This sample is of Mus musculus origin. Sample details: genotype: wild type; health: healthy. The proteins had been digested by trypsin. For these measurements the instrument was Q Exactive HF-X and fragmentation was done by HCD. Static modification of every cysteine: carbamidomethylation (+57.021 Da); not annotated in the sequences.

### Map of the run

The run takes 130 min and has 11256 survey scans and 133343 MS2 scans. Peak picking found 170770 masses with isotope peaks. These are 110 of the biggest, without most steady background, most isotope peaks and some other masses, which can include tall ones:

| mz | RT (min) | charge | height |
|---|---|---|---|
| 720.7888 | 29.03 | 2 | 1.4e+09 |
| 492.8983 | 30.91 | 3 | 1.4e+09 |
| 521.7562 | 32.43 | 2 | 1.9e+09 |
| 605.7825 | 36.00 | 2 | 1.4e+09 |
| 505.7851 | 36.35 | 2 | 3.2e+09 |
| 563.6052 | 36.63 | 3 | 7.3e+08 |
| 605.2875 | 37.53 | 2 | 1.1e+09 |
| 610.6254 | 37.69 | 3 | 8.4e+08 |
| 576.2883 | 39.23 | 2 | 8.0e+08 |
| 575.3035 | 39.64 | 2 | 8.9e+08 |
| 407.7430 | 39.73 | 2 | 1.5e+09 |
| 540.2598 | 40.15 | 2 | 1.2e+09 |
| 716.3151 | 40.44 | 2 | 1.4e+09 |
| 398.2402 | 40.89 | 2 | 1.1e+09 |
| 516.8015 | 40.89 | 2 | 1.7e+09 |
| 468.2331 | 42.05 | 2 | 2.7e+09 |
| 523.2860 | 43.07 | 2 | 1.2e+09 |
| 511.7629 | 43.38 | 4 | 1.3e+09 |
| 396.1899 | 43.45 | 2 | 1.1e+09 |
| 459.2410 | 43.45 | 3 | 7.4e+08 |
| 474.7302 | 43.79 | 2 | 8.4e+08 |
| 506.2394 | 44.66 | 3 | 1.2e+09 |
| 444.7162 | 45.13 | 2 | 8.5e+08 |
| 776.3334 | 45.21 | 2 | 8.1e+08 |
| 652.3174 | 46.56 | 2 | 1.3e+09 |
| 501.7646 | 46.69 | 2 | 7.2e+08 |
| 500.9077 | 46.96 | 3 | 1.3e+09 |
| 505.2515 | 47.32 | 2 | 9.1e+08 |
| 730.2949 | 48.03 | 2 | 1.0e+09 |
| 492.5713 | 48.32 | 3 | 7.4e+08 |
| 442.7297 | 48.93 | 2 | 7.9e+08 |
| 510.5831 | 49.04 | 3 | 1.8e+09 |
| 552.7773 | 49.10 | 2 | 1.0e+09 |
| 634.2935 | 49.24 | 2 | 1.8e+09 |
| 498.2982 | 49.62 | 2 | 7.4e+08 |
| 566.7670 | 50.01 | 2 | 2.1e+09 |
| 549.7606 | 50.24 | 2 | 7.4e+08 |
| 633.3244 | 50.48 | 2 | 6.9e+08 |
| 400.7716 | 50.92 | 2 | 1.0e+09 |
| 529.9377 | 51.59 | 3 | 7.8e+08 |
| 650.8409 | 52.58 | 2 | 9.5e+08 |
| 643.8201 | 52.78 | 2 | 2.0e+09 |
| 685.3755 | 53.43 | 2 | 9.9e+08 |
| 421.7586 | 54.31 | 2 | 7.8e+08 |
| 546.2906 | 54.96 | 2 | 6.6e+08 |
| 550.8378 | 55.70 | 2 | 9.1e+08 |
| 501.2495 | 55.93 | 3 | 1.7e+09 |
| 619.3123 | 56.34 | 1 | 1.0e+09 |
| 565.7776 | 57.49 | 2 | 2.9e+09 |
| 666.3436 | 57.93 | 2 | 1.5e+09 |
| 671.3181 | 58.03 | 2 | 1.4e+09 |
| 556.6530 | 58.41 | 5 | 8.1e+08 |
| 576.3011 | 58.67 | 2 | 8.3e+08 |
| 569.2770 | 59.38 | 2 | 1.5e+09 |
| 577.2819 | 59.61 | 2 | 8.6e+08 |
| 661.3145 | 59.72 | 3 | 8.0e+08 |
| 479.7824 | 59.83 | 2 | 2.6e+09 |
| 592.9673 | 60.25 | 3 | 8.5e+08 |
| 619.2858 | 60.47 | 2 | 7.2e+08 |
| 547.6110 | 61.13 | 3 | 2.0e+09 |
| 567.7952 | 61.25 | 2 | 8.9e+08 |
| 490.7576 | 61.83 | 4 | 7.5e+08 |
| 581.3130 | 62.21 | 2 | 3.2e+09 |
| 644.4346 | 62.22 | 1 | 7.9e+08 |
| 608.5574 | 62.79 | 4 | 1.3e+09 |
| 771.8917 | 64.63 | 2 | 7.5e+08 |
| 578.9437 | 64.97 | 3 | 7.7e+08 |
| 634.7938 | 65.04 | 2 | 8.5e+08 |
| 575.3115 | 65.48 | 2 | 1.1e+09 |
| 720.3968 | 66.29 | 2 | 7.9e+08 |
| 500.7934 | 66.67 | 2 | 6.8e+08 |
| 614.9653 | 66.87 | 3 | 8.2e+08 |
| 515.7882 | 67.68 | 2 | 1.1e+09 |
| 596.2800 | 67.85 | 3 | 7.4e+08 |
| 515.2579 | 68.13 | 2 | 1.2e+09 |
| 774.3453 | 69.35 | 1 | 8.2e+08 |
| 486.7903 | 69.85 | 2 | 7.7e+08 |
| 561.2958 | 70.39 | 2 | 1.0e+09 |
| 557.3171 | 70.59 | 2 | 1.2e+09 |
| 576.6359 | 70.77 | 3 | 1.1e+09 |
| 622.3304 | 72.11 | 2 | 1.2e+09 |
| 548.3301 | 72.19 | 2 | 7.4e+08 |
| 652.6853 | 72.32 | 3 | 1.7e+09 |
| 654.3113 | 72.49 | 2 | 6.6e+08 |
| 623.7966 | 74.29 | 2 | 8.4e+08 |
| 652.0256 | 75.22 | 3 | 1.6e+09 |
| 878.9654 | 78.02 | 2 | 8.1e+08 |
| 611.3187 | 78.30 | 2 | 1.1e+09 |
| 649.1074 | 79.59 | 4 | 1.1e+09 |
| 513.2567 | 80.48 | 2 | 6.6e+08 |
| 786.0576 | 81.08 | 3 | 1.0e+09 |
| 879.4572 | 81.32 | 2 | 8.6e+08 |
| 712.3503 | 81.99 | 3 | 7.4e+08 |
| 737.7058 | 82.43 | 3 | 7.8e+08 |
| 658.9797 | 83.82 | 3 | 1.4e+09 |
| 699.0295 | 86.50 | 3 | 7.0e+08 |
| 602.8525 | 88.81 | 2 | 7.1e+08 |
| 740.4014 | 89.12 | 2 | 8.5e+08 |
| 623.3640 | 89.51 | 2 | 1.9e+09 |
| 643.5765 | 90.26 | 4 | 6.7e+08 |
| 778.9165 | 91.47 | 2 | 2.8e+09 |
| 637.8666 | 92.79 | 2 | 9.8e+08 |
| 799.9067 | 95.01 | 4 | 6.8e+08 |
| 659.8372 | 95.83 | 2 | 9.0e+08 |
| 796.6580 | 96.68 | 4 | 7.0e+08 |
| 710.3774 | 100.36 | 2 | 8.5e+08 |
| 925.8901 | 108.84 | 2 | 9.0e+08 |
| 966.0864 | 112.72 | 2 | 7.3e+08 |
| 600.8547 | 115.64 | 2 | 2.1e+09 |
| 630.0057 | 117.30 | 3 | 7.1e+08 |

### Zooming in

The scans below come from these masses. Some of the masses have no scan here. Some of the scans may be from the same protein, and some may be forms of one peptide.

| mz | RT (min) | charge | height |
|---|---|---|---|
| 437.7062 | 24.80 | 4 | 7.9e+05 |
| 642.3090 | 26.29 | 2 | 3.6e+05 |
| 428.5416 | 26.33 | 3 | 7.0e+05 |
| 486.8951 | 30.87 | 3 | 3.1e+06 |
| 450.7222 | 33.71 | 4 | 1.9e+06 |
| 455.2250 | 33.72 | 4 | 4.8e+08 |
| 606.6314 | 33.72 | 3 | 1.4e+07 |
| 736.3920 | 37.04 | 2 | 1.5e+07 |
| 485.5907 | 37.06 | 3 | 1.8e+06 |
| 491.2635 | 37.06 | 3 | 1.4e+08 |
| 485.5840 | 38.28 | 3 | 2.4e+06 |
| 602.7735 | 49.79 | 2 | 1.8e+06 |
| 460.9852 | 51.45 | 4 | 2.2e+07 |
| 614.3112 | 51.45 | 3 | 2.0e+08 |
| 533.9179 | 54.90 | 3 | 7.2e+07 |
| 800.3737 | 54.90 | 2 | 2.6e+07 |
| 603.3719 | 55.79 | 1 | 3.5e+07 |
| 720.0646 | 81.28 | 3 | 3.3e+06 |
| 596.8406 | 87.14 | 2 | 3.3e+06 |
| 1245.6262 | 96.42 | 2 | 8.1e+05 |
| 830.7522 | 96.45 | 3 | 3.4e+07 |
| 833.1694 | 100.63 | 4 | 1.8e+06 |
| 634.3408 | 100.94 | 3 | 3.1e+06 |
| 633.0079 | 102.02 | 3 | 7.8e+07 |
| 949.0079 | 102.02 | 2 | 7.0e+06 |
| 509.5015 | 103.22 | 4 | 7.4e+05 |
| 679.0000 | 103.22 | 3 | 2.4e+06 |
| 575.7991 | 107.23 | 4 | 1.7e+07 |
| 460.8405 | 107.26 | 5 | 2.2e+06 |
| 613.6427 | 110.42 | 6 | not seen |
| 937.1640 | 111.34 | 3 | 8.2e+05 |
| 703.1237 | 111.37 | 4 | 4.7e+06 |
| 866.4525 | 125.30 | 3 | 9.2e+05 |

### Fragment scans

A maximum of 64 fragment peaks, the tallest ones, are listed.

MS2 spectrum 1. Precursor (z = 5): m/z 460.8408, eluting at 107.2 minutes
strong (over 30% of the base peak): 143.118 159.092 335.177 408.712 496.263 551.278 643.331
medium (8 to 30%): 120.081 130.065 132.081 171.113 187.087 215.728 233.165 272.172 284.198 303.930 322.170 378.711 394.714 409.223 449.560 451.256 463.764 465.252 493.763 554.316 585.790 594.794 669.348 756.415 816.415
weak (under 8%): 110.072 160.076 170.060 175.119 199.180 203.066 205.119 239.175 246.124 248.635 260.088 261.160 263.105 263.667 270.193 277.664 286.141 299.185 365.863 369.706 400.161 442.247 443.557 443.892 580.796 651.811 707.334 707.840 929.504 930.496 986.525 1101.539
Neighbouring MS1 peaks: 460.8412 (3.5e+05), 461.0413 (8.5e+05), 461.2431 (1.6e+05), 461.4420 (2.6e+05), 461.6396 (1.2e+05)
Top hit: IRFHDFLGDSWGILFSHPR 99%
From: Peroxiredoxin-6 (Prdx6, O08709)
Fragment annotation: 175.119 y1+; 272.172 y2+; 205.119 y3++; 496.263 y4+; 248.635 y4++; 643.331 y5+; 322.170 y5++; 756.415 y6+; 378.711 y6++; 463.764 y8++; 270.193 b2+; 554.316 b4+; 277.664 b4++; 669.348 b5+; 335.177 b5++; 816.415 b6+; 408.712 b6++; 929.504 b7+; 465.252 b7++; 986.525 b8+; 493.763 b8++; 1101.539 b9+; 551.278 b9++; 594.794 b10++; 369.706 y6-H2O++; 585.790 b10-H2O++; 707.334 b12-H2O++; 143.118 int(LG-CO); 171.113 int(LG); 203.066 int(DS); 233.165 int(FL-CO); 260.088 int(GDS); 261.160 int(FL); 263.105 int(DF); 284.198 int(GIL); 286.141 int(LGD); 400.161 int(FHD); 110.072 immonium H; 120.081 immonium F; 159.092 immonium W; 707.840 b12-H2O++ isotope

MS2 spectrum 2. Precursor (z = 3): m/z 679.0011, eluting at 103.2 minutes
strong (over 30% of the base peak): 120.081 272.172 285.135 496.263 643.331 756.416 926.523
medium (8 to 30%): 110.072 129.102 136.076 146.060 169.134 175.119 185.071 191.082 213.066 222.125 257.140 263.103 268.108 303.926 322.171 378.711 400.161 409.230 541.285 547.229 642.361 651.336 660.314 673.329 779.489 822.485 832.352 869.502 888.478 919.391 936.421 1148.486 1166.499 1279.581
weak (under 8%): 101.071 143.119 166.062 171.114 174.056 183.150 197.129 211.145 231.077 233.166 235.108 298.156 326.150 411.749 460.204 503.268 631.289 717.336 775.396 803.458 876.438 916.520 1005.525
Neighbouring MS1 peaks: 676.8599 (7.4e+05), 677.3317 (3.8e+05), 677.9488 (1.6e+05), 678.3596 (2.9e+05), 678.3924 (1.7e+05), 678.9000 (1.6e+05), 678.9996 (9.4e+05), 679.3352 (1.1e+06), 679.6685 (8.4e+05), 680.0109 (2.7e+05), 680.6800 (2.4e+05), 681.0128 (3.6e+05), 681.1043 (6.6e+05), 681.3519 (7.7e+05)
Against scan 1, this peptide measures about 265.19 Da lighter. Recurring here: that scan's y1+, y2+, y4+, y5+, y5++, y6+ and y6++.
Top hit: FHDFLGDSW(+3.99)GILFSHPR 90%
From: Peroxiredoxin-6 (Prdx6, O08709)
Fragment annotation: 175.119 y1+; 272.172 y2+; 409.230 y3+; 496.263 y4+; 643.331 y5+; 322.171 y5++; 756.416 y6+; 378.711 y6++; 869.502 y7+; 926.523 y8+; 285.135 b2+; 400.161 b3+; 547.229 b4+; 660.314 b5+; 717.336 b6+; 832.352 b7+; 919.391 b8+; 460.204 b8++; 1166.499 b10+; 1279.581 b11+; 1148.486 b10-H2O+; 631.289 b11-H2O++; 257.140 a2+; 673.329 precursor-NH3+++; 143.119 int(LG-CO); 171.114 int(LG); 235.108 int(FS); 263.103 int(DF); 110.072 immonium H; 120.081 immonium F

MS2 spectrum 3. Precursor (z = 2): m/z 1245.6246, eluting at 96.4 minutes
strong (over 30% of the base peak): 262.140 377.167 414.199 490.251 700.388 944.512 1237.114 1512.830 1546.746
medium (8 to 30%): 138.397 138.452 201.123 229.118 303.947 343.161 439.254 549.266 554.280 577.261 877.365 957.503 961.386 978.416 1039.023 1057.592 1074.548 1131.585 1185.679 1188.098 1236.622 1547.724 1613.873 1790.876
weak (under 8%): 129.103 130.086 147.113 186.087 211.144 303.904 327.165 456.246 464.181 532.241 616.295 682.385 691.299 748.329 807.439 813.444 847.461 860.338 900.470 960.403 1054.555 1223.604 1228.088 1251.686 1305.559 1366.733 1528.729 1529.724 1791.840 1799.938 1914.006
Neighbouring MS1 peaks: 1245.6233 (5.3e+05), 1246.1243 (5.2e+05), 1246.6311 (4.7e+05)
Top hit: DINAYNGETPTEKLPFPIIDDK 99%
From: Peroxiredoxin-6 (Prdx6, O08709)
Fragment annotation: 147.113 y1+; 262.140 y2+; 377.167 y3+; 490.251 y4+; 700.388 y6+; 847.461 y7+; 944.512 y8+; 1057.592 y9+; 1185.679 y10+; 1512.830 y13+; 1613.873 y14+; 807.439 y14++; 1799.938 y16+; 900.470 y16++; 1914.006 y17+; 957.503 y17++; 1039.023 y18++; 1074.548 y19++; 1131.585 y20++; 1188.098 y21++; 229.118 b2+; 343.161 b3+; 414.199 b4+; 577.261 b5+; 691.299 b6+; 748.329 b7+; 877.365 b8+; 978.416 b9+; 1305.559 b12+; 1546.746 b14+; 1790.876 b16+; 129.103 y1-H2O+; 130.086 y1-NH3+; 682.385 y6-H2O+; 860.338 b8-NH3+; 960.403 b9-H2O+; 961.386 b9-NH3+; 1528.729 b14-H2O+; 1529.724 b14-NH3+; 201.123 a2+; 549.266 a5+; 1236.622 precursor-H2O++; 1237.114 precursor-NH3++; 186.087 int(NA); 211.144 int(LP); 439.254 int(PIID); 456.246 int(PTEK); 464.181 int(YNGE); 554.280 int(PIIDD)

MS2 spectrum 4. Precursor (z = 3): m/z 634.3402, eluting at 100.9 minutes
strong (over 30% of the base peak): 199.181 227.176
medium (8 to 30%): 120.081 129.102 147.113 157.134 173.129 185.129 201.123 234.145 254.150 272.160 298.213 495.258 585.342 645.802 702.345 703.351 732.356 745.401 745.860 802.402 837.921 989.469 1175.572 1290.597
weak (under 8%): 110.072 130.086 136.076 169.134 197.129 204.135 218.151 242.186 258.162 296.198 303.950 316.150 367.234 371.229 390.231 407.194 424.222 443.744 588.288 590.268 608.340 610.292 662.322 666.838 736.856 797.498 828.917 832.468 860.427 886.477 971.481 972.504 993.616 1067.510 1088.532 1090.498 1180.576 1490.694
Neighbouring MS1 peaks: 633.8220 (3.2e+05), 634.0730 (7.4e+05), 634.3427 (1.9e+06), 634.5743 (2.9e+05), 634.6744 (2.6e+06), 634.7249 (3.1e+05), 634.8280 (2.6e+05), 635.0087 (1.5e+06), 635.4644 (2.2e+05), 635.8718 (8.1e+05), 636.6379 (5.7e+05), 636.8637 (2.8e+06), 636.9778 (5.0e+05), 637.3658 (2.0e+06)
Top hit: LIALSIDSVEDHLAW(+3.99)SK 90%
From: Peroxiredoxin-6 (Prdx6, O08709)
Fragment annotation: 147.113 y1+; 234.145 y2+; 424.222 y3+; 495.258 y4+; 608.340 y5+; 745.401 y6+; 860.427 y7+; 989.469 y8+; 1088.532 y9+; 1175.572 y10+; 588.288 y10++; 1290.597 y11+; 645.802 y11++; 702.345 y12++; 745.860 y13++; 802.402 y14++; 837.921 y15++; 227.176 b2+; 298.213 b3+; 129.102 y1-H2O+; 130.086 y1-NH3+; 407.194 y3-NH3+; 736.856 y13-H2O++; 828.917 y15-H2O++; 199.181 a2+; 157.134 int(IA-CO); 173.129 int(LS-CO); 185.129 int(IA); 201.123 int(LS); 254.150 int(ALS-H2O); 272.160 int(ALS); 316.150 int(SID); 110.072 immonium H

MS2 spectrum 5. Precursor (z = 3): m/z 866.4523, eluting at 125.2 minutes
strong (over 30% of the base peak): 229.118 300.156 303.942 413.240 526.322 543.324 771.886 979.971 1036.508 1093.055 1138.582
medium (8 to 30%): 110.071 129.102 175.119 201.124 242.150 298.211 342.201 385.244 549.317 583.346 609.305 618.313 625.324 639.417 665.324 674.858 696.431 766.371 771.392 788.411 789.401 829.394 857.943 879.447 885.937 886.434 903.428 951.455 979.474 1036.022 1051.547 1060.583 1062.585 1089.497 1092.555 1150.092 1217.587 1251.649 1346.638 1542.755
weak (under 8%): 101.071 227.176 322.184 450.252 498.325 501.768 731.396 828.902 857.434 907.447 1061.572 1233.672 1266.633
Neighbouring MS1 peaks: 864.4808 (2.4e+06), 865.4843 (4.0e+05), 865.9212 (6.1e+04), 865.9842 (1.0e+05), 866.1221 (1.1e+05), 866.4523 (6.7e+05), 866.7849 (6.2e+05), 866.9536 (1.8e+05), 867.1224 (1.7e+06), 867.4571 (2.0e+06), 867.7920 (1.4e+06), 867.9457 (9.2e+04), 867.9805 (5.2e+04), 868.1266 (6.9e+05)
Top hit: DLAILLGMLDPVEKDAN(+0.98)NMPVTAR 95%
From: a variant or close relative of Peroxiredoxin-6 (Prdx6, O08709)
Fragment annotation: 175.119 y1+; 543.324 y5+; 788.411 y7+; 903.428 y8+; 1089.497 y10+; 1217.587 y11+; 609.305 y11++; 1346.638 y12+; 1542.755 y14+; 771.886 y14++; 829.394 y15++; 885.937 y16++; 951.455 y17++; 979.971 y18++; 1036.508 y19++; 1093.055 y20++; 229.118 b2+; 300.156 b3+; 413.240 b4+; 526.322 b5+; 696.431 b7+; 771.392 y7-NH3+; 1233.672 b12-H2O+; 201.124 a2+; 385.244 a4+; 498.325 a5+; 227.176 int(IL); 298.211 int(LAI); 886.434 y16++ isotope

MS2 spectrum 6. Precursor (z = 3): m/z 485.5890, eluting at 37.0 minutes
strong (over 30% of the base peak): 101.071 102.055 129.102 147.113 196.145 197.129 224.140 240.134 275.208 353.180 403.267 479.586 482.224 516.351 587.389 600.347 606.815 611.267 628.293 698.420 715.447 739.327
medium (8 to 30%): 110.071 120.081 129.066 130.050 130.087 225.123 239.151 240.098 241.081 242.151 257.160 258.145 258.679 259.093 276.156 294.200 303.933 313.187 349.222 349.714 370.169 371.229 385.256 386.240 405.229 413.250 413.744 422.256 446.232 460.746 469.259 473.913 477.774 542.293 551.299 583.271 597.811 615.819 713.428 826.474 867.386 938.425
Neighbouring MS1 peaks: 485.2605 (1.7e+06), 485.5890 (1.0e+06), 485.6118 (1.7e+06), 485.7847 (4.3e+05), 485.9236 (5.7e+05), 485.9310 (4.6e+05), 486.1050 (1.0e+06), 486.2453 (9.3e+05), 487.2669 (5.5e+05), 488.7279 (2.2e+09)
Top hit: (-17.03)-QLEEEQQALQKK 99%
From: Tropomyosin beta chain (Tpm2, P58774)
Fragment annotation: 147.113 y1+; 275.208 y2+; 403.267 y3+; 516.351 y4+; 258.679 y4++; 587.389 y5+; 294.200 y5++; 715.447 y6+; 422.256 y7++; 551.299 y9++; 615.819 y10++; 225.123 b2+; 129.102 y1-H2O+; 130.087 y1-NH3+; 385.256 y3-H2O+; 386.240 y3-NH3+; 698.420 y6-NH3+; 349.714 y6-NH3++; 826.474 y7-NH3+; 413.744 y7-NH3++; 477.774 y8-H2O++; 542.293 y9-H2O++; 606.815 y10-H2O++; 197.129 a2+; 479.586 precursor-H2O+++; 241.081 int(EE-H2O); 242.151 int(LQ); 257.160 int(QK); 259.093 int(EE); 313.187 int(QAL); 101.071 immonium Q; 102.055 immonium E

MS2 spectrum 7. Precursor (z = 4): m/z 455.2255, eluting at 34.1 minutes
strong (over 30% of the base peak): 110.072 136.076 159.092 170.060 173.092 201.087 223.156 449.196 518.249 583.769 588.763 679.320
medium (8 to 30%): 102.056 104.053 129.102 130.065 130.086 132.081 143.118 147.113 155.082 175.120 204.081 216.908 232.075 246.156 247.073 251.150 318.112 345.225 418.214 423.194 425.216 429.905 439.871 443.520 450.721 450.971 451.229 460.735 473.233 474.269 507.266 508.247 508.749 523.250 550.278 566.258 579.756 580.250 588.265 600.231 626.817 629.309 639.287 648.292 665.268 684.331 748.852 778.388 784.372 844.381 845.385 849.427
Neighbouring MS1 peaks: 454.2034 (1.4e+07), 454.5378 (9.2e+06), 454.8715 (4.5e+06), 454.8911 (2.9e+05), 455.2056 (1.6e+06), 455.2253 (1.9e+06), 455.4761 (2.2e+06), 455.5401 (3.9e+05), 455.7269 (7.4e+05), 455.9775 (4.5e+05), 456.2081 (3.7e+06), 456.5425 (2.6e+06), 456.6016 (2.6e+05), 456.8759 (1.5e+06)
Top hit: HIAEDSDRKYEEVAR 99%
From: Tropomyosin beta chain (Tpm2, P58774)
Fragment annotation: 175.120 y1+; 246.156 y2+; 345.225 y3+; 474.269 y4+; 626.817 y10++; 418.214 y10+++; 684.331 y11++; 748.852 y12++; 784.372 y13++; 523.250 y13+++; 251.150 b2+; 451.229 b4+; 566.258 b5+; 518.249 b9-NH3++; 223.156 a2+; 450.721 precursor-H2O++++; 450.971 precursor-NH3++++; 102.056 immonium E; 110.072 immonium H; 136.076 immonium Y
Looks chimeric with: AEMDAAVESCKR/3 at m/z 456.21, with 201.087 b2+; 550.278 y4+; 679.320 y5+; 778.388 y6+; 849.427 y7+

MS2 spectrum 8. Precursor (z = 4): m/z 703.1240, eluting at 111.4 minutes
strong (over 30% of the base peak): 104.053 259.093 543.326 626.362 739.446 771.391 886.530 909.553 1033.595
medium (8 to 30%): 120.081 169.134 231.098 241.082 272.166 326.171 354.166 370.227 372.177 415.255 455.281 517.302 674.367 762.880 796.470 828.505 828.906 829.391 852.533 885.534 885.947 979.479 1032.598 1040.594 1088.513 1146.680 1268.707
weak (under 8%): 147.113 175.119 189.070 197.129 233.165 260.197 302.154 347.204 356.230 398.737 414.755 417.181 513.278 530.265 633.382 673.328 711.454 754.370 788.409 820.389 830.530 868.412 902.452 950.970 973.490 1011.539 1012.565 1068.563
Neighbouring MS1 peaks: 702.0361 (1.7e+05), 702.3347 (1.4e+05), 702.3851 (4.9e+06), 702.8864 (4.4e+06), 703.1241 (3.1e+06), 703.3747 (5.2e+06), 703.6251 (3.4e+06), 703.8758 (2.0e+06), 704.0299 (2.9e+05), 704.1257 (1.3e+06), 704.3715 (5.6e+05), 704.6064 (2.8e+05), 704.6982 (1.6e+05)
Compared with scan 5, this peptide measures about 212.13 Da heavier. Recurring here: scan 5's y1+, y5+ and y7+.
Top hit: GRDLAILLGMLDPVEKDANNMPVTAR 99%
From: a variant or close relative of Peroxiredoxin-6 (Prdx6, O08709)
Fragment annotation: 175.119 y1+; 347.204 y3+; 543.326 y5+; 272.166 y5++; 674.367 y6+; 788.409 y7+; 902.452 y8+; 973.490 y9+; 1088.513 y10+; 673.328 y12++; 771.391 y14++; 828.906 y15++; 950.970 y17++; 979.479 y18++; 513.278 b5+; 626.362 b6+; 739.446 b7+; 370.227 b7++; 852.533 b8+; 909.553 b9+; 455.281 b9++; 1040.594 b10+; 1268.707 b12+; 1011.539 b19++; 1068.563 b20++; 762.880 y14-NH3++; 820.389 y15-NH3++; 711.454 a7+; 169.134 int(PV-CO); 189.070 int(GM); 197.129 int(PV); 302.154 int(LGM); 326.171 int(LDP); 417.181 int(GMLD); 104.053 immonium M

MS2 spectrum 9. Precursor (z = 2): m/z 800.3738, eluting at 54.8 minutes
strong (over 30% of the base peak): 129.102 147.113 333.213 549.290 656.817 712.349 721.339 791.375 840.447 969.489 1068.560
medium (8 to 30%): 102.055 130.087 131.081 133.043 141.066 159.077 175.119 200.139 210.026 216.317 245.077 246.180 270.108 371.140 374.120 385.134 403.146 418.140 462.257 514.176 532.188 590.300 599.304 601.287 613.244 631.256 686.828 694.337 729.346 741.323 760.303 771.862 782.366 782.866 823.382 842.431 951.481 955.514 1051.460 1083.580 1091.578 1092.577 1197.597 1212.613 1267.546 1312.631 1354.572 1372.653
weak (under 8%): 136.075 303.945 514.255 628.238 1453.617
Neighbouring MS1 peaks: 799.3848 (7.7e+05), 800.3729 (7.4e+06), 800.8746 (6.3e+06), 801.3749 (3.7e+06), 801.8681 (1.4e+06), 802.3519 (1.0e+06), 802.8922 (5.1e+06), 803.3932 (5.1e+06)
Top hit: GTEDEVEKYSESVK 99%
From: Tropomyosin beta chain (Tpm2, P58774)
Fragment annotation: 147.113 y1+; 246.180 y2+; 333.213 y3+; 462.257 y4+; 549.290 y5+; 712.349 y6+; 840.447 y7+; 969.489 y8+; 1068.560 y9+; 1197.597 y10+; 599.304 y10++; 1312.631 y11+; 656.817 y11++; 721.339 y12++; 771.862 y13++; 159.077 b2+; 403.146 b4+; 532.188 b5+; 631.256 b6+; 760.303 b7+; 1051.460 b9+; 1267.546 b11+; 1354.572 b12+; 1453.617 b13+; 129.102 y1-H2O+; 130.087 y1-NH3+; 694.337 y6-H2O+; 951.481 y8-H2O+; 590.300 y10-H2O++; 141.066 b2-H2O+; 270.108 b3-H2O+; 385.134 b4-H2O+; 514.176 b5-H2O+; 613.244 b6-H2O+; 131.081 a2+; 791.375 precursor-H2O++; 245.077 int(ED); 374.120 int(EDE); 102.055 immonium E; 136.075 immonium Y

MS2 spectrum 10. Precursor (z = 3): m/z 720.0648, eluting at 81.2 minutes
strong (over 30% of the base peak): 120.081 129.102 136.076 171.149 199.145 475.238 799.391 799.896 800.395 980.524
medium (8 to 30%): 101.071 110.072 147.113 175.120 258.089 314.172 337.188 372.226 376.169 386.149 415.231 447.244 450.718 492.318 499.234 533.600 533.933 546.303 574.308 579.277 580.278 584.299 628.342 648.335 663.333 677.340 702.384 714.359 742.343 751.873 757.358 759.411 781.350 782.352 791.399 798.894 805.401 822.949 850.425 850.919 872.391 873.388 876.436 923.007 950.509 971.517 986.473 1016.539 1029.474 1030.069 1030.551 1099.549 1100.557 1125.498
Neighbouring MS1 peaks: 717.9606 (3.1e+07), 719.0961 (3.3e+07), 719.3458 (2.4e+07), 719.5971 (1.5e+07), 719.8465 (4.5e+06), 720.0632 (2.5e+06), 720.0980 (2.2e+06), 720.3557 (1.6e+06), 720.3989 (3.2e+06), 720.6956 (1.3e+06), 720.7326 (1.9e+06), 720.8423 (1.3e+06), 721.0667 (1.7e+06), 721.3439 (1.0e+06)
Top hit: VVDSLQLTGTKPVATPVDW(+3.99)K 40%
From: Peroxiredoxin-6 (Prdx6, O08709), if the peptide is right
Fragment annotation: 147.113 y1+; 337.188 y2+; 648.335 y5+; 1016.539 y9+; 702.384 y13++; 822.949 y15++; 923.007 y17++; 980.524 y18++; 1030.069 y19++; 199.145 b2+; 314.172 b3+; 129.102 y1-H2O+; 971.517 y18-H2O++; 171.149 a2+; 101.071 immonium Q

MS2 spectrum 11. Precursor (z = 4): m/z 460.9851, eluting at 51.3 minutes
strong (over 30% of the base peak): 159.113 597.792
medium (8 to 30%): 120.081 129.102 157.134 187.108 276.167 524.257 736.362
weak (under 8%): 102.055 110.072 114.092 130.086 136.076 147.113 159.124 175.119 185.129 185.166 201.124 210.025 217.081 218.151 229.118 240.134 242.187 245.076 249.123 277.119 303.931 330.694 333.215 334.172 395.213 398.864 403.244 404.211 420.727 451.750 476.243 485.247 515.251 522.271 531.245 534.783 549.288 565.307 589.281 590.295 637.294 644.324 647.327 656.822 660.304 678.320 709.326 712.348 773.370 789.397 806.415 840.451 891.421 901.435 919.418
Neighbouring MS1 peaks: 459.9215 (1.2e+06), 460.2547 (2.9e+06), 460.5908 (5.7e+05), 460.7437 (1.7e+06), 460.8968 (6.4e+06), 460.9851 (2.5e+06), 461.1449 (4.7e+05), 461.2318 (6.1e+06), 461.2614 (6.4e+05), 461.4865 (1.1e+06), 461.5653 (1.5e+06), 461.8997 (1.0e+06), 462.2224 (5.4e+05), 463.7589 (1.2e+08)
Compared with scan 9, this peptide measures about 241.18 Da heavier. The peaks in common include that scan's y1+, y3+, y5+, y6+, y7+ and y11++. Moved by the same mass: that scan's b4+ to 644.324 (b6+ here), b5+ to 773.370 (b7+ here).
Top hit: LKGTEDEVEKYSESVK 90%
From: Tropomyosin beta chain (Tpm2, P58774)
Fragment annotation: 147.113 y1+; 333.215 y3+; 549.288 y5+; 712.348 y6+; 840.451 y7+; 420.727 y7++; 485.247 y8++; 534.783 y9++; 656.822 y11++; 242.187 b2+; 644.324 b6+; 773.370 b7+; 129.102 y1-H2O+; 130.086 y1-NH3+; 476.243 y8-H2O++; 590.295 y10-H2O++; 102.055 immonium E; 136.076 immonium Y

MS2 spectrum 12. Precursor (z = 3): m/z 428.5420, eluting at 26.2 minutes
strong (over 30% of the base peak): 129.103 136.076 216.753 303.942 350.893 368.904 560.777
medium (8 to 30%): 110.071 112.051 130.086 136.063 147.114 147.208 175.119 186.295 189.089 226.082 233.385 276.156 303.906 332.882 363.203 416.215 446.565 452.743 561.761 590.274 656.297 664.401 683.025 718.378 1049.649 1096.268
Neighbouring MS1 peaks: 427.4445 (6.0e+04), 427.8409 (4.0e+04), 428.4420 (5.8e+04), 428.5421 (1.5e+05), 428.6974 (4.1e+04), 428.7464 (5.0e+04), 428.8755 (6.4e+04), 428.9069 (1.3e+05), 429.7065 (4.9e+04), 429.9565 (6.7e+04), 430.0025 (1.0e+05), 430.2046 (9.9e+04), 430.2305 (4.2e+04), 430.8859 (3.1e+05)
Top hit: YSESVKDAQEK 95%
From: Tropomyosin beta chain (Tpm2, P58774)
Fragment annotation: 147.114 y1+; 276.156 y2+; 590.274 y5+; 718.378 y6+; 452.743 y8++; 560.777 y10++; 129.103 y1-H2O+; 130.086 y1-NH3+; 136.076 immonium Y

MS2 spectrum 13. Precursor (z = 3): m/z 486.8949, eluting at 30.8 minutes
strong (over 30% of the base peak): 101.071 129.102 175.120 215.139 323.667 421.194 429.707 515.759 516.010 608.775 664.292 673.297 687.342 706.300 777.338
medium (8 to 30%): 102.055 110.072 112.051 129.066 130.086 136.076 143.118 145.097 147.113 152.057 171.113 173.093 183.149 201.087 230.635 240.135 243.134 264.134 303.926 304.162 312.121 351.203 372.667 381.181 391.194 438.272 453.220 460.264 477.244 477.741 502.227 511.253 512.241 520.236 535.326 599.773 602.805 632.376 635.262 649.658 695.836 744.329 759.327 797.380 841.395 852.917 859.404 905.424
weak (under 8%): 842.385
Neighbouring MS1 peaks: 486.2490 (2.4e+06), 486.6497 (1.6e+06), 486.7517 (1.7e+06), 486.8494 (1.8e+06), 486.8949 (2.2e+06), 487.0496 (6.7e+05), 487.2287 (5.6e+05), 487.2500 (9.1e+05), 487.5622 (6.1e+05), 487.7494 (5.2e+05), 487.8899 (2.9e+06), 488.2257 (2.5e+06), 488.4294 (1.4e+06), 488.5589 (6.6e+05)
Top hit: LEEAE(-18.01)KAADESER 45%; LEE(-18.01)AEKAADESER 45%
From: Tropomyosin beta chain (Tpm2, P58774) (or a close relative)
Fragment annotation (first sequence): 175.120 y1+; 304.162 y2+; 391.194 y3+; 520.236 y4+; 635.262 y5+; 706.300 y6+; 777.338 y7+; 905.424 y8+; 453.220 y8++; 608.775 y11++; 673.297 y12++; 243.134 b2+; 502.227 y4-H2O+; 759.327 y7-H2O+; 599.773 y11-H2O++; 664.292 y12-H2O++; 215.139 a2+; 312.121 int(EAE(-18.01)); 102.055 immonium E

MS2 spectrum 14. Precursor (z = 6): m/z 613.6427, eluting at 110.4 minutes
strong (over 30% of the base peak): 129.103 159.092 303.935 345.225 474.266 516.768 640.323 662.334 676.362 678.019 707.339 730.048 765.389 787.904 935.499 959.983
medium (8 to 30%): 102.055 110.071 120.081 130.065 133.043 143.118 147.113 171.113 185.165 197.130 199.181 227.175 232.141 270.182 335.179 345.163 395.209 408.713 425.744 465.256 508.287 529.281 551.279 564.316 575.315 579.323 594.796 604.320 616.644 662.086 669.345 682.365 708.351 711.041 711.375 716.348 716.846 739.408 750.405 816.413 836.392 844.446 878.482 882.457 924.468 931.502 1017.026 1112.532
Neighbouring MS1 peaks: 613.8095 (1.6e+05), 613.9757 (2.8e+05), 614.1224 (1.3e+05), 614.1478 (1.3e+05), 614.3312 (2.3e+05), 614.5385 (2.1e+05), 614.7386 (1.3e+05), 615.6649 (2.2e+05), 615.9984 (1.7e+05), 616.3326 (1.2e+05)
Relative to scan 1, the neutral mass is about 1376.64 Da heavier. Recurring here: scan 1's b5+, b5++, b6+, b6++, b7++, b9++ and b10++.
Top hit: IRFHDFLGDSWGILFSHPRDFTPVCTTELGR 90%
From: Peroxiredoxin-6 (Prdx6, O08709)
Fragment annotation: 232.141 y2+; 345.225 y3+; 474.266 y4+; 575.315 y5+; 676.362 y6+; 836.392 y7+; 516.768 y9++; 669.345 b5+; 335.179 b5++; 816.413 b6+; 408.713 b6++; 465.256 b7++; 551.279 b9++; 594.796 b10++; 716.348 b12++; 882.457 b22+++; 707.339 b12-H2O++; 102.055 immonium E; 110.071 immonium H; 120.081 immonium F; 133.043 immonium C(cam); 159.092 immonium W; 716.846 b12++ isotope
Looks chimeric with: VSHALAEGLGVIACIGEKLDEREAGITEK/5 at m/z 613.93, with 147.113 y1+; 508.287 b5+; 579.323 b6+; 765.389 b8+; 935.499 b10+

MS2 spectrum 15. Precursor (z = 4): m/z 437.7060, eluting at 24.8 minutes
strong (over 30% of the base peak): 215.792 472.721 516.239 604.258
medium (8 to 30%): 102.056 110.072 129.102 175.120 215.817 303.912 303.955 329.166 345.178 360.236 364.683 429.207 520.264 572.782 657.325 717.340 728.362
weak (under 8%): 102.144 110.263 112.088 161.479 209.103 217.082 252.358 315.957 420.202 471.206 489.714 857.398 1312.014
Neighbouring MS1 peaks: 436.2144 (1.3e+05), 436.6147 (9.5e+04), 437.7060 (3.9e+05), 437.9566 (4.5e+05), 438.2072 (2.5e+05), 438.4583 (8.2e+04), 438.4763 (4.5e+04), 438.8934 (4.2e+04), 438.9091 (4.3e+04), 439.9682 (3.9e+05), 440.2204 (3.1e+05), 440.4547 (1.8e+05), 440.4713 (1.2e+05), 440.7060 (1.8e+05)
Top hit: GDKTSDLSSEAHCGKR 99%
From: Leucine zipper protein 1 (Luzp1, Q8R4U7)
Fragment annotation: 175.120 y1+; 360.236 y3+; 520.264 y4+; 657.325 y5+; 329.166 y5++; 728.362 y6+; 364.683 y6++; 857.398 y7+; 429.207 y7++; 472.721 y8++; 516.239 y9++; 572.782 y10++; 604.258 b6+; 717.340 b7+; 420.202 y7-H2O++; 209.103 int(AH); 217.082 int(SE); 345.178 int(DKT); 102.056 immonium E; 110.072 immonium H; 112.088 immonium R-NH3

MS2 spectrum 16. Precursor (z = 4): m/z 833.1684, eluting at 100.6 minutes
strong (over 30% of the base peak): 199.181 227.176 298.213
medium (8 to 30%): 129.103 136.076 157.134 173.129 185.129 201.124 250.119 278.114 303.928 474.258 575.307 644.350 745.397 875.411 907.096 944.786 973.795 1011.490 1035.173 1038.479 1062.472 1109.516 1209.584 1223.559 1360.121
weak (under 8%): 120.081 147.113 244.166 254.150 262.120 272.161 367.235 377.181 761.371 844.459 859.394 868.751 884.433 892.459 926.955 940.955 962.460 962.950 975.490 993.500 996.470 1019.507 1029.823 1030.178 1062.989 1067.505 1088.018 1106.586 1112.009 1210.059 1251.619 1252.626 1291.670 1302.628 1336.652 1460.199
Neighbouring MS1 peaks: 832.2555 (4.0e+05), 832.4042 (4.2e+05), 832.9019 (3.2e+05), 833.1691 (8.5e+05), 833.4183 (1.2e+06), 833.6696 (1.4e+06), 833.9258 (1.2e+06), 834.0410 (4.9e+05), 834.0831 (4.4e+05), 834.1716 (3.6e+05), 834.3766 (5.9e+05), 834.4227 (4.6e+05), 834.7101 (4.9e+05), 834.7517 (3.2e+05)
Against scan 4, this peptide measures about 1428.65 Da heavier. Shared peaks include scan 4's b2+, b3+ and y1+. Shifted by that mass, divided by the ion's charge: scan 4's y10++ to 1302.628 (y23++ here), y11++ to 1360.121 (y24++ here), y13++ to 1460.199 (y26++ here).
Top hit: LIALSIDSVEDHLAWSKDINAYNGETPTEK 99%
From: Peroxiredoxin-6 (Prdx6, O08709)
Fragment annotation: 147.113 y1+; 474.258 y4+; 575.307 y5+; 761.371 y7+; 875.411 y8+; 1038.479 y9+; 1109.516 y10+; 1223.559 y11+; 1336.652 y12+; 926.955 y16++; 962.460 y17++; 1209.584 y21++; 1302.628 y23++; 868.751 y23+++; 1360.121 y24++; 907.096 y24+++; 944.786 y25+++; 1460.199 y26++; 973.795 y26+++; 1011.490 y27+++; 1035.173 y28+++; 227.176 b2+; 298.213 b3+; 129.103 y1-H2O+; 199.181 a2+; 157.134 int(IA-CO); 173.129 int(LS-CO); 185.129 int(IA); 201.124 int(LS); 250.119 int(YN-CO); 254.150 int(ALS-H2O); 272.161 int(ALS); 278.114 int(YN); 136.076 immonium Y

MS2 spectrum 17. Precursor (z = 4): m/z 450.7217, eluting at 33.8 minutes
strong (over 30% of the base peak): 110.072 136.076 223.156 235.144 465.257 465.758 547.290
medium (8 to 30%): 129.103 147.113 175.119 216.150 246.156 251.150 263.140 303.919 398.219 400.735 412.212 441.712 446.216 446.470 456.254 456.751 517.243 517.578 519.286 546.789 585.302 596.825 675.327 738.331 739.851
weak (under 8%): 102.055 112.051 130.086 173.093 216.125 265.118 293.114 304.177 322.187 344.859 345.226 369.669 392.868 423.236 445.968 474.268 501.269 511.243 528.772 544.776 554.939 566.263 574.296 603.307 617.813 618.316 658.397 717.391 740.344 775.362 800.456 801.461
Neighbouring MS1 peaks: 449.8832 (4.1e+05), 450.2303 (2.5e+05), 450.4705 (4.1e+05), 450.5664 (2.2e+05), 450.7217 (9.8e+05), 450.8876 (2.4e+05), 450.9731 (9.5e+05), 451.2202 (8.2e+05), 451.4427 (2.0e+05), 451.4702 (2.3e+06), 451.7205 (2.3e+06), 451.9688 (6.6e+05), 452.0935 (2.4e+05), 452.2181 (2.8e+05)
Against scan 7, the neutral mass is about 18.02 Da lighter. Shared peaks include scan 7's b2+, b5+, y1+, y2+, y3+ and y4+. Moved by the same mass, divided by the ion's charge: scan 7's y10++ to 617.813, y10+++ to 412.212, y11++ to 675.327, y12++ to 739.851, y13++ to 775.362.
Top hit: HIAEDSD(-18.01)RKYEEVAR 60%; HIAEDS(-18.01)DRKYEEVAR 10%; HIAEDSDRKYE(-18.01)EVAR 10%
From: Tropomyosin beta chain (Tpm2, P58774), if the peptide is right
Fragment annotation (first sequence): 175.119 y1+; 246.156 y2+; 345.226 y3+; 474.268 y4+; 603.307 y5+; 574.296 y9++; 617.813 y10++; 412.212 y10+++; 675.327 y11++; 739.851 y12++; 775.362 y13++; 517.243 y13+++; 554.939 y14+++; 251.150 b2+; 322.187 b3+; 566.263 b5+; 456.254 y4-H2O+; 585.302 y5-H2O+; 304.177 b3-H2O+; 223.156 a2+; 446.216 precursor-H2O++++; 446.470 precursor-NH3++++; 102.055 immonium E; 110.072 immonium H; 136.076 immonium Y; 517.578 y13+++ isotope; 618.316 y10++ isotope

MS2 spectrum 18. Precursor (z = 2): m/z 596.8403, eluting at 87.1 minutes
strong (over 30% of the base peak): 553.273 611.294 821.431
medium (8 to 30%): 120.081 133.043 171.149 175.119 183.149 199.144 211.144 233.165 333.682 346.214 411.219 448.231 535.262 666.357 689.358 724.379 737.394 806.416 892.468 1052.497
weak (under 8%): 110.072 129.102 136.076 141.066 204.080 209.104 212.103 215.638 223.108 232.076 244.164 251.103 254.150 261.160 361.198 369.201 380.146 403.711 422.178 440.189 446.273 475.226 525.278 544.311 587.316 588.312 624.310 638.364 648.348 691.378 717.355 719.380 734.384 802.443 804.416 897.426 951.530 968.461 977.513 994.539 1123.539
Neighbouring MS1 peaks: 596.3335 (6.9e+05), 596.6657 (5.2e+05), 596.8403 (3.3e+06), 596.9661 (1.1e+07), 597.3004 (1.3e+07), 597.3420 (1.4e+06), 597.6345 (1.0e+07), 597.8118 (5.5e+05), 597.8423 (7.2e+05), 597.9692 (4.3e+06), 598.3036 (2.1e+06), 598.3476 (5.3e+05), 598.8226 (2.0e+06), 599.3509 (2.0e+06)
Top hit: VVFIFGPDK(+43.01)K 40%
From: Peroxiredoxin-6 (Prdx6, O08709), if the peptide is right
Fragment annotation: 587.316 y5+; 734.384 y6+; 994.539 y8+; 199.144 b2+; 346.214 b3+; 129.102 y1-H2O+; 717.355 y6-NH3+; 977.513 y8-NH3+; 171.149 a2+; 120.081 immonium F

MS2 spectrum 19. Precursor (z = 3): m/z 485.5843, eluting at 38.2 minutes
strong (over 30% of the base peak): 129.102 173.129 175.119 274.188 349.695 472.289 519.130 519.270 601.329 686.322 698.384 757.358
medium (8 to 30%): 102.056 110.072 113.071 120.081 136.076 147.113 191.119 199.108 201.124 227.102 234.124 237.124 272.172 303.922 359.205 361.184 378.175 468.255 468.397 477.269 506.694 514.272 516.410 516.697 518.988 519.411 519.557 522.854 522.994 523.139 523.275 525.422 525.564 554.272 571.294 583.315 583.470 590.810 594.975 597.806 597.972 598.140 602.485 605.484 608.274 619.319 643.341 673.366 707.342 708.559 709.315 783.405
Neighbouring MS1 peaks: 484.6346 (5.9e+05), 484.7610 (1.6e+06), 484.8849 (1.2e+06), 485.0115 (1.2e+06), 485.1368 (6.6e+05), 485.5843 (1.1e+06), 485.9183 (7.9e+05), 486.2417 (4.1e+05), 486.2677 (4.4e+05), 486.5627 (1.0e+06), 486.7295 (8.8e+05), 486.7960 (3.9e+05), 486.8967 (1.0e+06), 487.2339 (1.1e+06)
Top hit: RVGNSGDAPELSPR 99%
From: Leucine zipper protein 1 (Luzp1, Q8R4U7)
Fragment annotation: 175.119 y1+; 272.172 y2+; 359.205 y3+; 472.289 y4+; 601.329 y5+; 698.384 y6+; 349.695 y6++; 514.272 b5+; 571.294 b6+; 686.322 b7+; 757.358 b8+; 583.315 y5-H2O+; 120.081 b2-NH3++; 554.272 b6-NH3+; 102.056 immonium E

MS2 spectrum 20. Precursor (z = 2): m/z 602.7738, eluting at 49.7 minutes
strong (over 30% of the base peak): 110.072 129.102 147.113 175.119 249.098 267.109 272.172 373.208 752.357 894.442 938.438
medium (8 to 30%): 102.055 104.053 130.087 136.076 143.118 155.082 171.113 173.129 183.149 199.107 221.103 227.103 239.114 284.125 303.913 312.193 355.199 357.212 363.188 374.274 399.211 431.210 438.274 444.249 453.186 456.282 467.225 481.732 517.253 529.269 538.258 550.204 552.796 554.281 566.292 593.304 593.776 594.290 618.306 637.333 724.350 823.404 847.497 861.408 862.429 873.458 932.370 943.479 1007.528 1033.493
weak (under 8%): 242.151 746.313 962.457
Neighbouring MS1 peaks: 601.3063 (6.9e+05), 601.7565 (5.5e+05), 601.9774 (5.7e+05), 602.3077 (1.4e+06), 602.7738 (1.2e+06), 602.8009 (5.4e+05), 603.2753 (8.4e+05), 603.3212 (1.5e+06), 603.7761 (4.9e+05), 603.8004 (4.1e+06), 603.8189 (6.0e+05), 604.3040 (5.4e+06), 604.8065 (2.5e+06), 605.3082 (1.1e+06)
Top hit: EHWDAVYER 99%
From: EEF1A lysine methyltransferase 2 (Eef1akmt2, Q9D853)
Fragment annotation: 175.119 y1+; 467.225 y3+; 566.292 y4+; 637.333 y5+; 752.357 y6+; 938.438 y7+; 538.258 y8++; 267.109 b2+; 453.186 b3+; 249.098 b2-H2O+; 550.204 b4-H2O+; 102.055 a1+; 239.114 a2+; 110.072 immonium H; 136.076 immonium Y

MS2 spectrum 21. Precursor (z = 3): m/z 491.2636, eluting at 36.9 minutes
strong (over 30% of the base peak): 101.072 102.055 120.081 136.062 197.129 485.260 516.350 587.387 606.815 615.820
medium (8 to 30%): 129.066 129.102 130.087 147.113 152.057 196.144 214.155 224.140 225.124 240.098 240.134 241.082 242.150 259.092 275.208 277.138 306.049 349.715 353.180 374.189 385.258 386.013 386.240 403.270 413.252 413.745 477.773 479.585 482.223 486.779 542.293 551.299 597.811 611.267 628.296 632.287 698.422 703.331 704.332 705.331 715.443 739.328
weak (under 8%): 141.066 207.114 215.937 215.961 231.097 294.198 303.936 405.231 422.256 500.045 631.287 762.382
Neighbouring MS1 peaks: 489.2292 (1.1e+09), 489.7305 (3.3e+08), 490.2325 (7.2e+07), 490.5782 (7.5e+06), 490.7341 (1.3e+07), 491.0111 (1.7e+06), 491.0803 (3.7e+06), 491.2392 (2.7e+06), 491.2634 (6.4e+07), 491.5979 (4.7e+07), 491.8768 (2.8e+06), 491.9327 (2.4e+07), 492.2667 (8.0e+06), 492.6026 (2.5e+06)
Against scan 6, this peptide measures about 17.02 Da heavier. Recurring here: scan 6's y3+, y4+, y5+, y5++, y6+, y7++, y9++ and y10++. Moved by the same mass: scan 6's b2+ to 242.150.
Top hit: QLEEEQQALQKK 99%
From: Tropomyosin beta chain (Tpm2, P58774)
Fragment annotation: 147.113 y1+; 275.208 y2+; 403.270 y3+; 516.350 y4+; 587.387 y5+; 294.198 y5++; 715.443 y6+; 422.256 y7++; 486.779 y8++; 551.299 y9++; 615.820 y10++; 242.150 b2+; 129.102 y1-H2O+; 130.087 y1-NH3+; 385.258 y3-H2O+; 386.240 y3-NH3+; 698.422 y6-NH3+; 349.715 y6-NH3++; 413.745 y7-NH3++; 477.773 y8-H2O++; 542.293 y9-H2O++; 606.815 y10-H2O++; 224.140 b2-H2O+; 225.124 b2-NH3+; 353.180 b3-H2O+; 482.223 b4-H2O+; 611.267 b5-H2O+; 739.328 b6-H2O+; 101.072 a1+; 214.155 a2+; 485.260 precursor-H2O+++; 231.097 int(EE-CO); 241.082 int(EE-H2O); 259.092 int(EE); 102.055 immonium E

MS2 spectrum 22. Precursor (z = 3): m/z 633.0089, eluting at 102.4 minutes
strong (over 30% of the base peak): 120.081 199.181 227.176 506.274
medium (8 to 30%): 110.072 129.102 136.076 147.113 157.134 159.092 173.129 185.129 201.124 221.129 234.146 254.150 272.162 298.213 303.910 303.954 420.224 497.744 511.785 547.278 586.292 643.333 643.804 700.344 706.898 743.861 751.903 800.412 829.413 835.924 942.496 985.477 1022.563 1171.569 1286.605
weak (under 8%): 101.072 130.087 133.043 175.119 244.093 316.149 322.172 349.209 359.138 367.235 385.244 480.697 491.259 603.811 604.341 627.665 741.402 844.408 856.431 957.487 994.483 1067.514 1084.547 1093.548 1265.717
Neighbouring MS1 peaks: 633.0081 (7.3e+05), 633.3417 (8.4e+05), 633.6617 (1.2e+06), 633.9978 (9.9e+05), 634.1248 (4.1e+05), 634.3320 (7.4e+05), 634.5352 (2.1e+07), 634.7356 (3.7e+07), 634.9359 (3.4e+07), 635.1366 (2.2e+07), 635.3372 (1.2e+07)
Against scan 4, the neutral mass is about 3.99 Da lighter. The peaks in common include that scan's b2+, b3+, y1+ and y2+. Moved by the same mass: that scan's y3+ to 420.224, y4+ to 491.259, y5+ to 604.341, y6+ to 741.402, y7+ to 856.431.
Top hit: LIALSIDSVEDHLAWSK 99%
From: Peroxiredoxin-6 (Prdx6, O08709)
Fragment annotation: 147.113 y1+; 234.146 y2+; 420.224 y3+; 491.259 y4+; 604.341 y5+; 741.402 y6+; 856.431 y7+; 985.477 y8+; 1084.547 y9+; 1171.569 y10+; 586.292 y10++; 1286.605 y11+; 643.804 y11++; 700.344 y12++; 743.861 y13++; 800.412 y14++; 835.924 y15++; 227.176 b2+; 298.213 b3+; 129.102 y1-H2O+; 130.087 y1-NH3+; 1067.514 y9-NH3+; 199.181 a2+; 157.134 int(IA-CO); 173.129 int(LS-CO); 185.129 int(IA); 201.124 int(LS); 254.150 int(ALS-H2O); 272.162 int(ALS); 316.149 int(SID); 385.244 int(IALS); 110.072 immonium H; 159.092 immonium W
Looks chimeric with: CPTQFPLILWHPYAR/3 at m/z 633.66, with 175.119 y1+; 359.138 b3+; 506.274 y4+; 643.333 y5+; 829.413 y6+; 844.408 b7+; 942.496 y7+; 957.487 b8+; 1265.717 y10+

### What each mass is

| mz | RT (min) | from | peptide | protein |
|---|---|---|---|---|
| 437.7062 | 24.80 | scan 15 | GDKTSDLSSEAHCGKR | Luzp1 |
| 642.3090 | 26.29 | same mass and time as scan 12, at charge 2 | YSESVKDAQEK | Tpm2 |
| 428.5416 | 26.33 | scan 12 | YSESVKDAQEK | Tpm2 |
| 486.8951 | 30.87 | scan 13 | LEEAE(-18.01)KAADESER (site uncertain) | Tpm2 (or a close relative) |
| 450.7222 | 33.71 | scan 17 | HIAEDSD(-18.01)RKYEEVAR (uncertain) | Tpm2, if the peptide is right |
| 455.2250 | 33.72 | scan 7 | HIAEDSDRKYEEVAR | Tpm2 |
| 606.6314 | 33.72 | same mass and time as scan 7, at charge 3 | HIAEDSDRKYEEVAR | Tpm2 |
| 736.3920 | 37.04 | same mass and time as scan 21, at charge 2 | QLEEEQQALQKK | Tpm2 |
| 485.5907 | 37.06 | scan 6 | (-17.03)-QLEEEQQALQKK | Tpm2 |
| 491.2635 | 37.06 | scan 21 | QLEEEQQALQKK | Tpm2 |
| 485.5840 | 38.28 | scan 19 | RVGNSGDAPELSPR | Luzp1 |
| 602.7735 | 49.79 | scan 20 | EHWDAVYER | Eef1akmt2 |
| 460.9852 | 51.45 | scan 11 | LKGTEDEVEKYSESVK | Tpm2 |
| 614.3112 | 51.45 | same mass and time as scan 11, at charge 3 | LKGTEDEVEKYSESVK | Tpm2 |
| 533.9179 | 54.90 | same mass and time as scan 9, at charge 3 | GTEDEVEKYSESVK | Tpm2 |
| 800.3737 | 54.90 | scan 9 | GTEDEVEKYSESVK | Tpm2 |
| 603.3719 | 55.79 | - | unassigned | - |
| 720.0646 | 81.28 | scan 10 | VVDSLQLTGTKPVATPVDW(+3.99)K (only a guess) | Prdx6, if the peptide is right |
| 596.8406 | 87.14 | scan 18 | VVFIFGPDK(+43.01)K (only a guess) | Prdx6, if the peptide is right |
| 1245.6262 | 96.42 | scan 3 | DINAYNGETPTEKLPFPIIDDK | Prdx6 |
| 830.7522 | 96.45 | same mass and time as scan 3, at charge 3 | DINAYNGETPTEKLPFPIIDDK | Prdx6 |
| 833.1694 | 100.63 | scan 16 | LIALSIDSVEDHLAWSKDINAYNGETPTEK | Prdx6 |
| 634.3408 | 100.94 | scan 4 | LIALSIDSVEDHLAW(+3.99)SK | Prdx6 |
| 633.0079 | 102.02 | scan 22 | LIALSIDSVEDHLAWSK | Prdx6 |
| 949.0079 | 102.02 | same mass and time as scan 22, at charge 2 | LIALSIDSVEDHLAWSK | Prdx6 |
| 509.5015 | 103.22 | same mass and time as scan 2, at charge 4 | FHDFLGDSW(+3.99)GILFSHPR | Prdx6 |
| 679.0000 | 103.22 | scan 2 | FHDFLGDSW(+3.99)GILFSHPR | Prdx6 |
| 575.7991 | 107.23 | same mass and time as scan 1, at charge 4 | IRFHDFLGDSWGILFSHPR | Prdx6 |
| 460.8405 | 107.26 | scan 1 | IRFHDFLGDSWGILFSHPR | Prdx6 |
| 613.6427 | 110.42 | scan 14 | IRFHDFLGDSWGILFSHPRDFTPVCTTELGR | Prdx6 |
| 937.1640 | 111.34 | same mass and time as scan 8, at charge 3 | GRDLAILLGMLDPVEKDANNMPVTAR | a variant or close relative of Prdx6 |
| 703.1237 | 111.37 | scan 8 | GRDLAILLGMLDPVEKDANNMPVTAR | a variant or close relative of Prdx6 |
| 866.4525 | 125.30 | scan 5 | DLAILLGMLDPVEKDAN(+0.98)NMPVTAR | a variant or close relative of Prdx6 |

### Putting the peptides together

- Scans 1, 2, 3, 4, 5, 8, 14, 16 and 22: 8 peptides of Peroxiredoxin-6 (Prdx6, O08709) or of its close relatives. Scans 10 and 18 may belong here too.
- Scans 6, 7, 9, 11, 12, 13 and 21: 6 peptides of Tropomyosin beta chain (Tpm2, P58774). These scans cover residues 38-70, 113-125 and 153-167 of its 284 residues. 1 of the peptides could also come from a close relative. Scan 17 may belong here too.
- Scans 15 and 19: 2 peptides of Leucine zipper protein 1 (Luzp1, Q8R4U7). These scans cover residues 528-543 and 971-984 of its 1068 residues.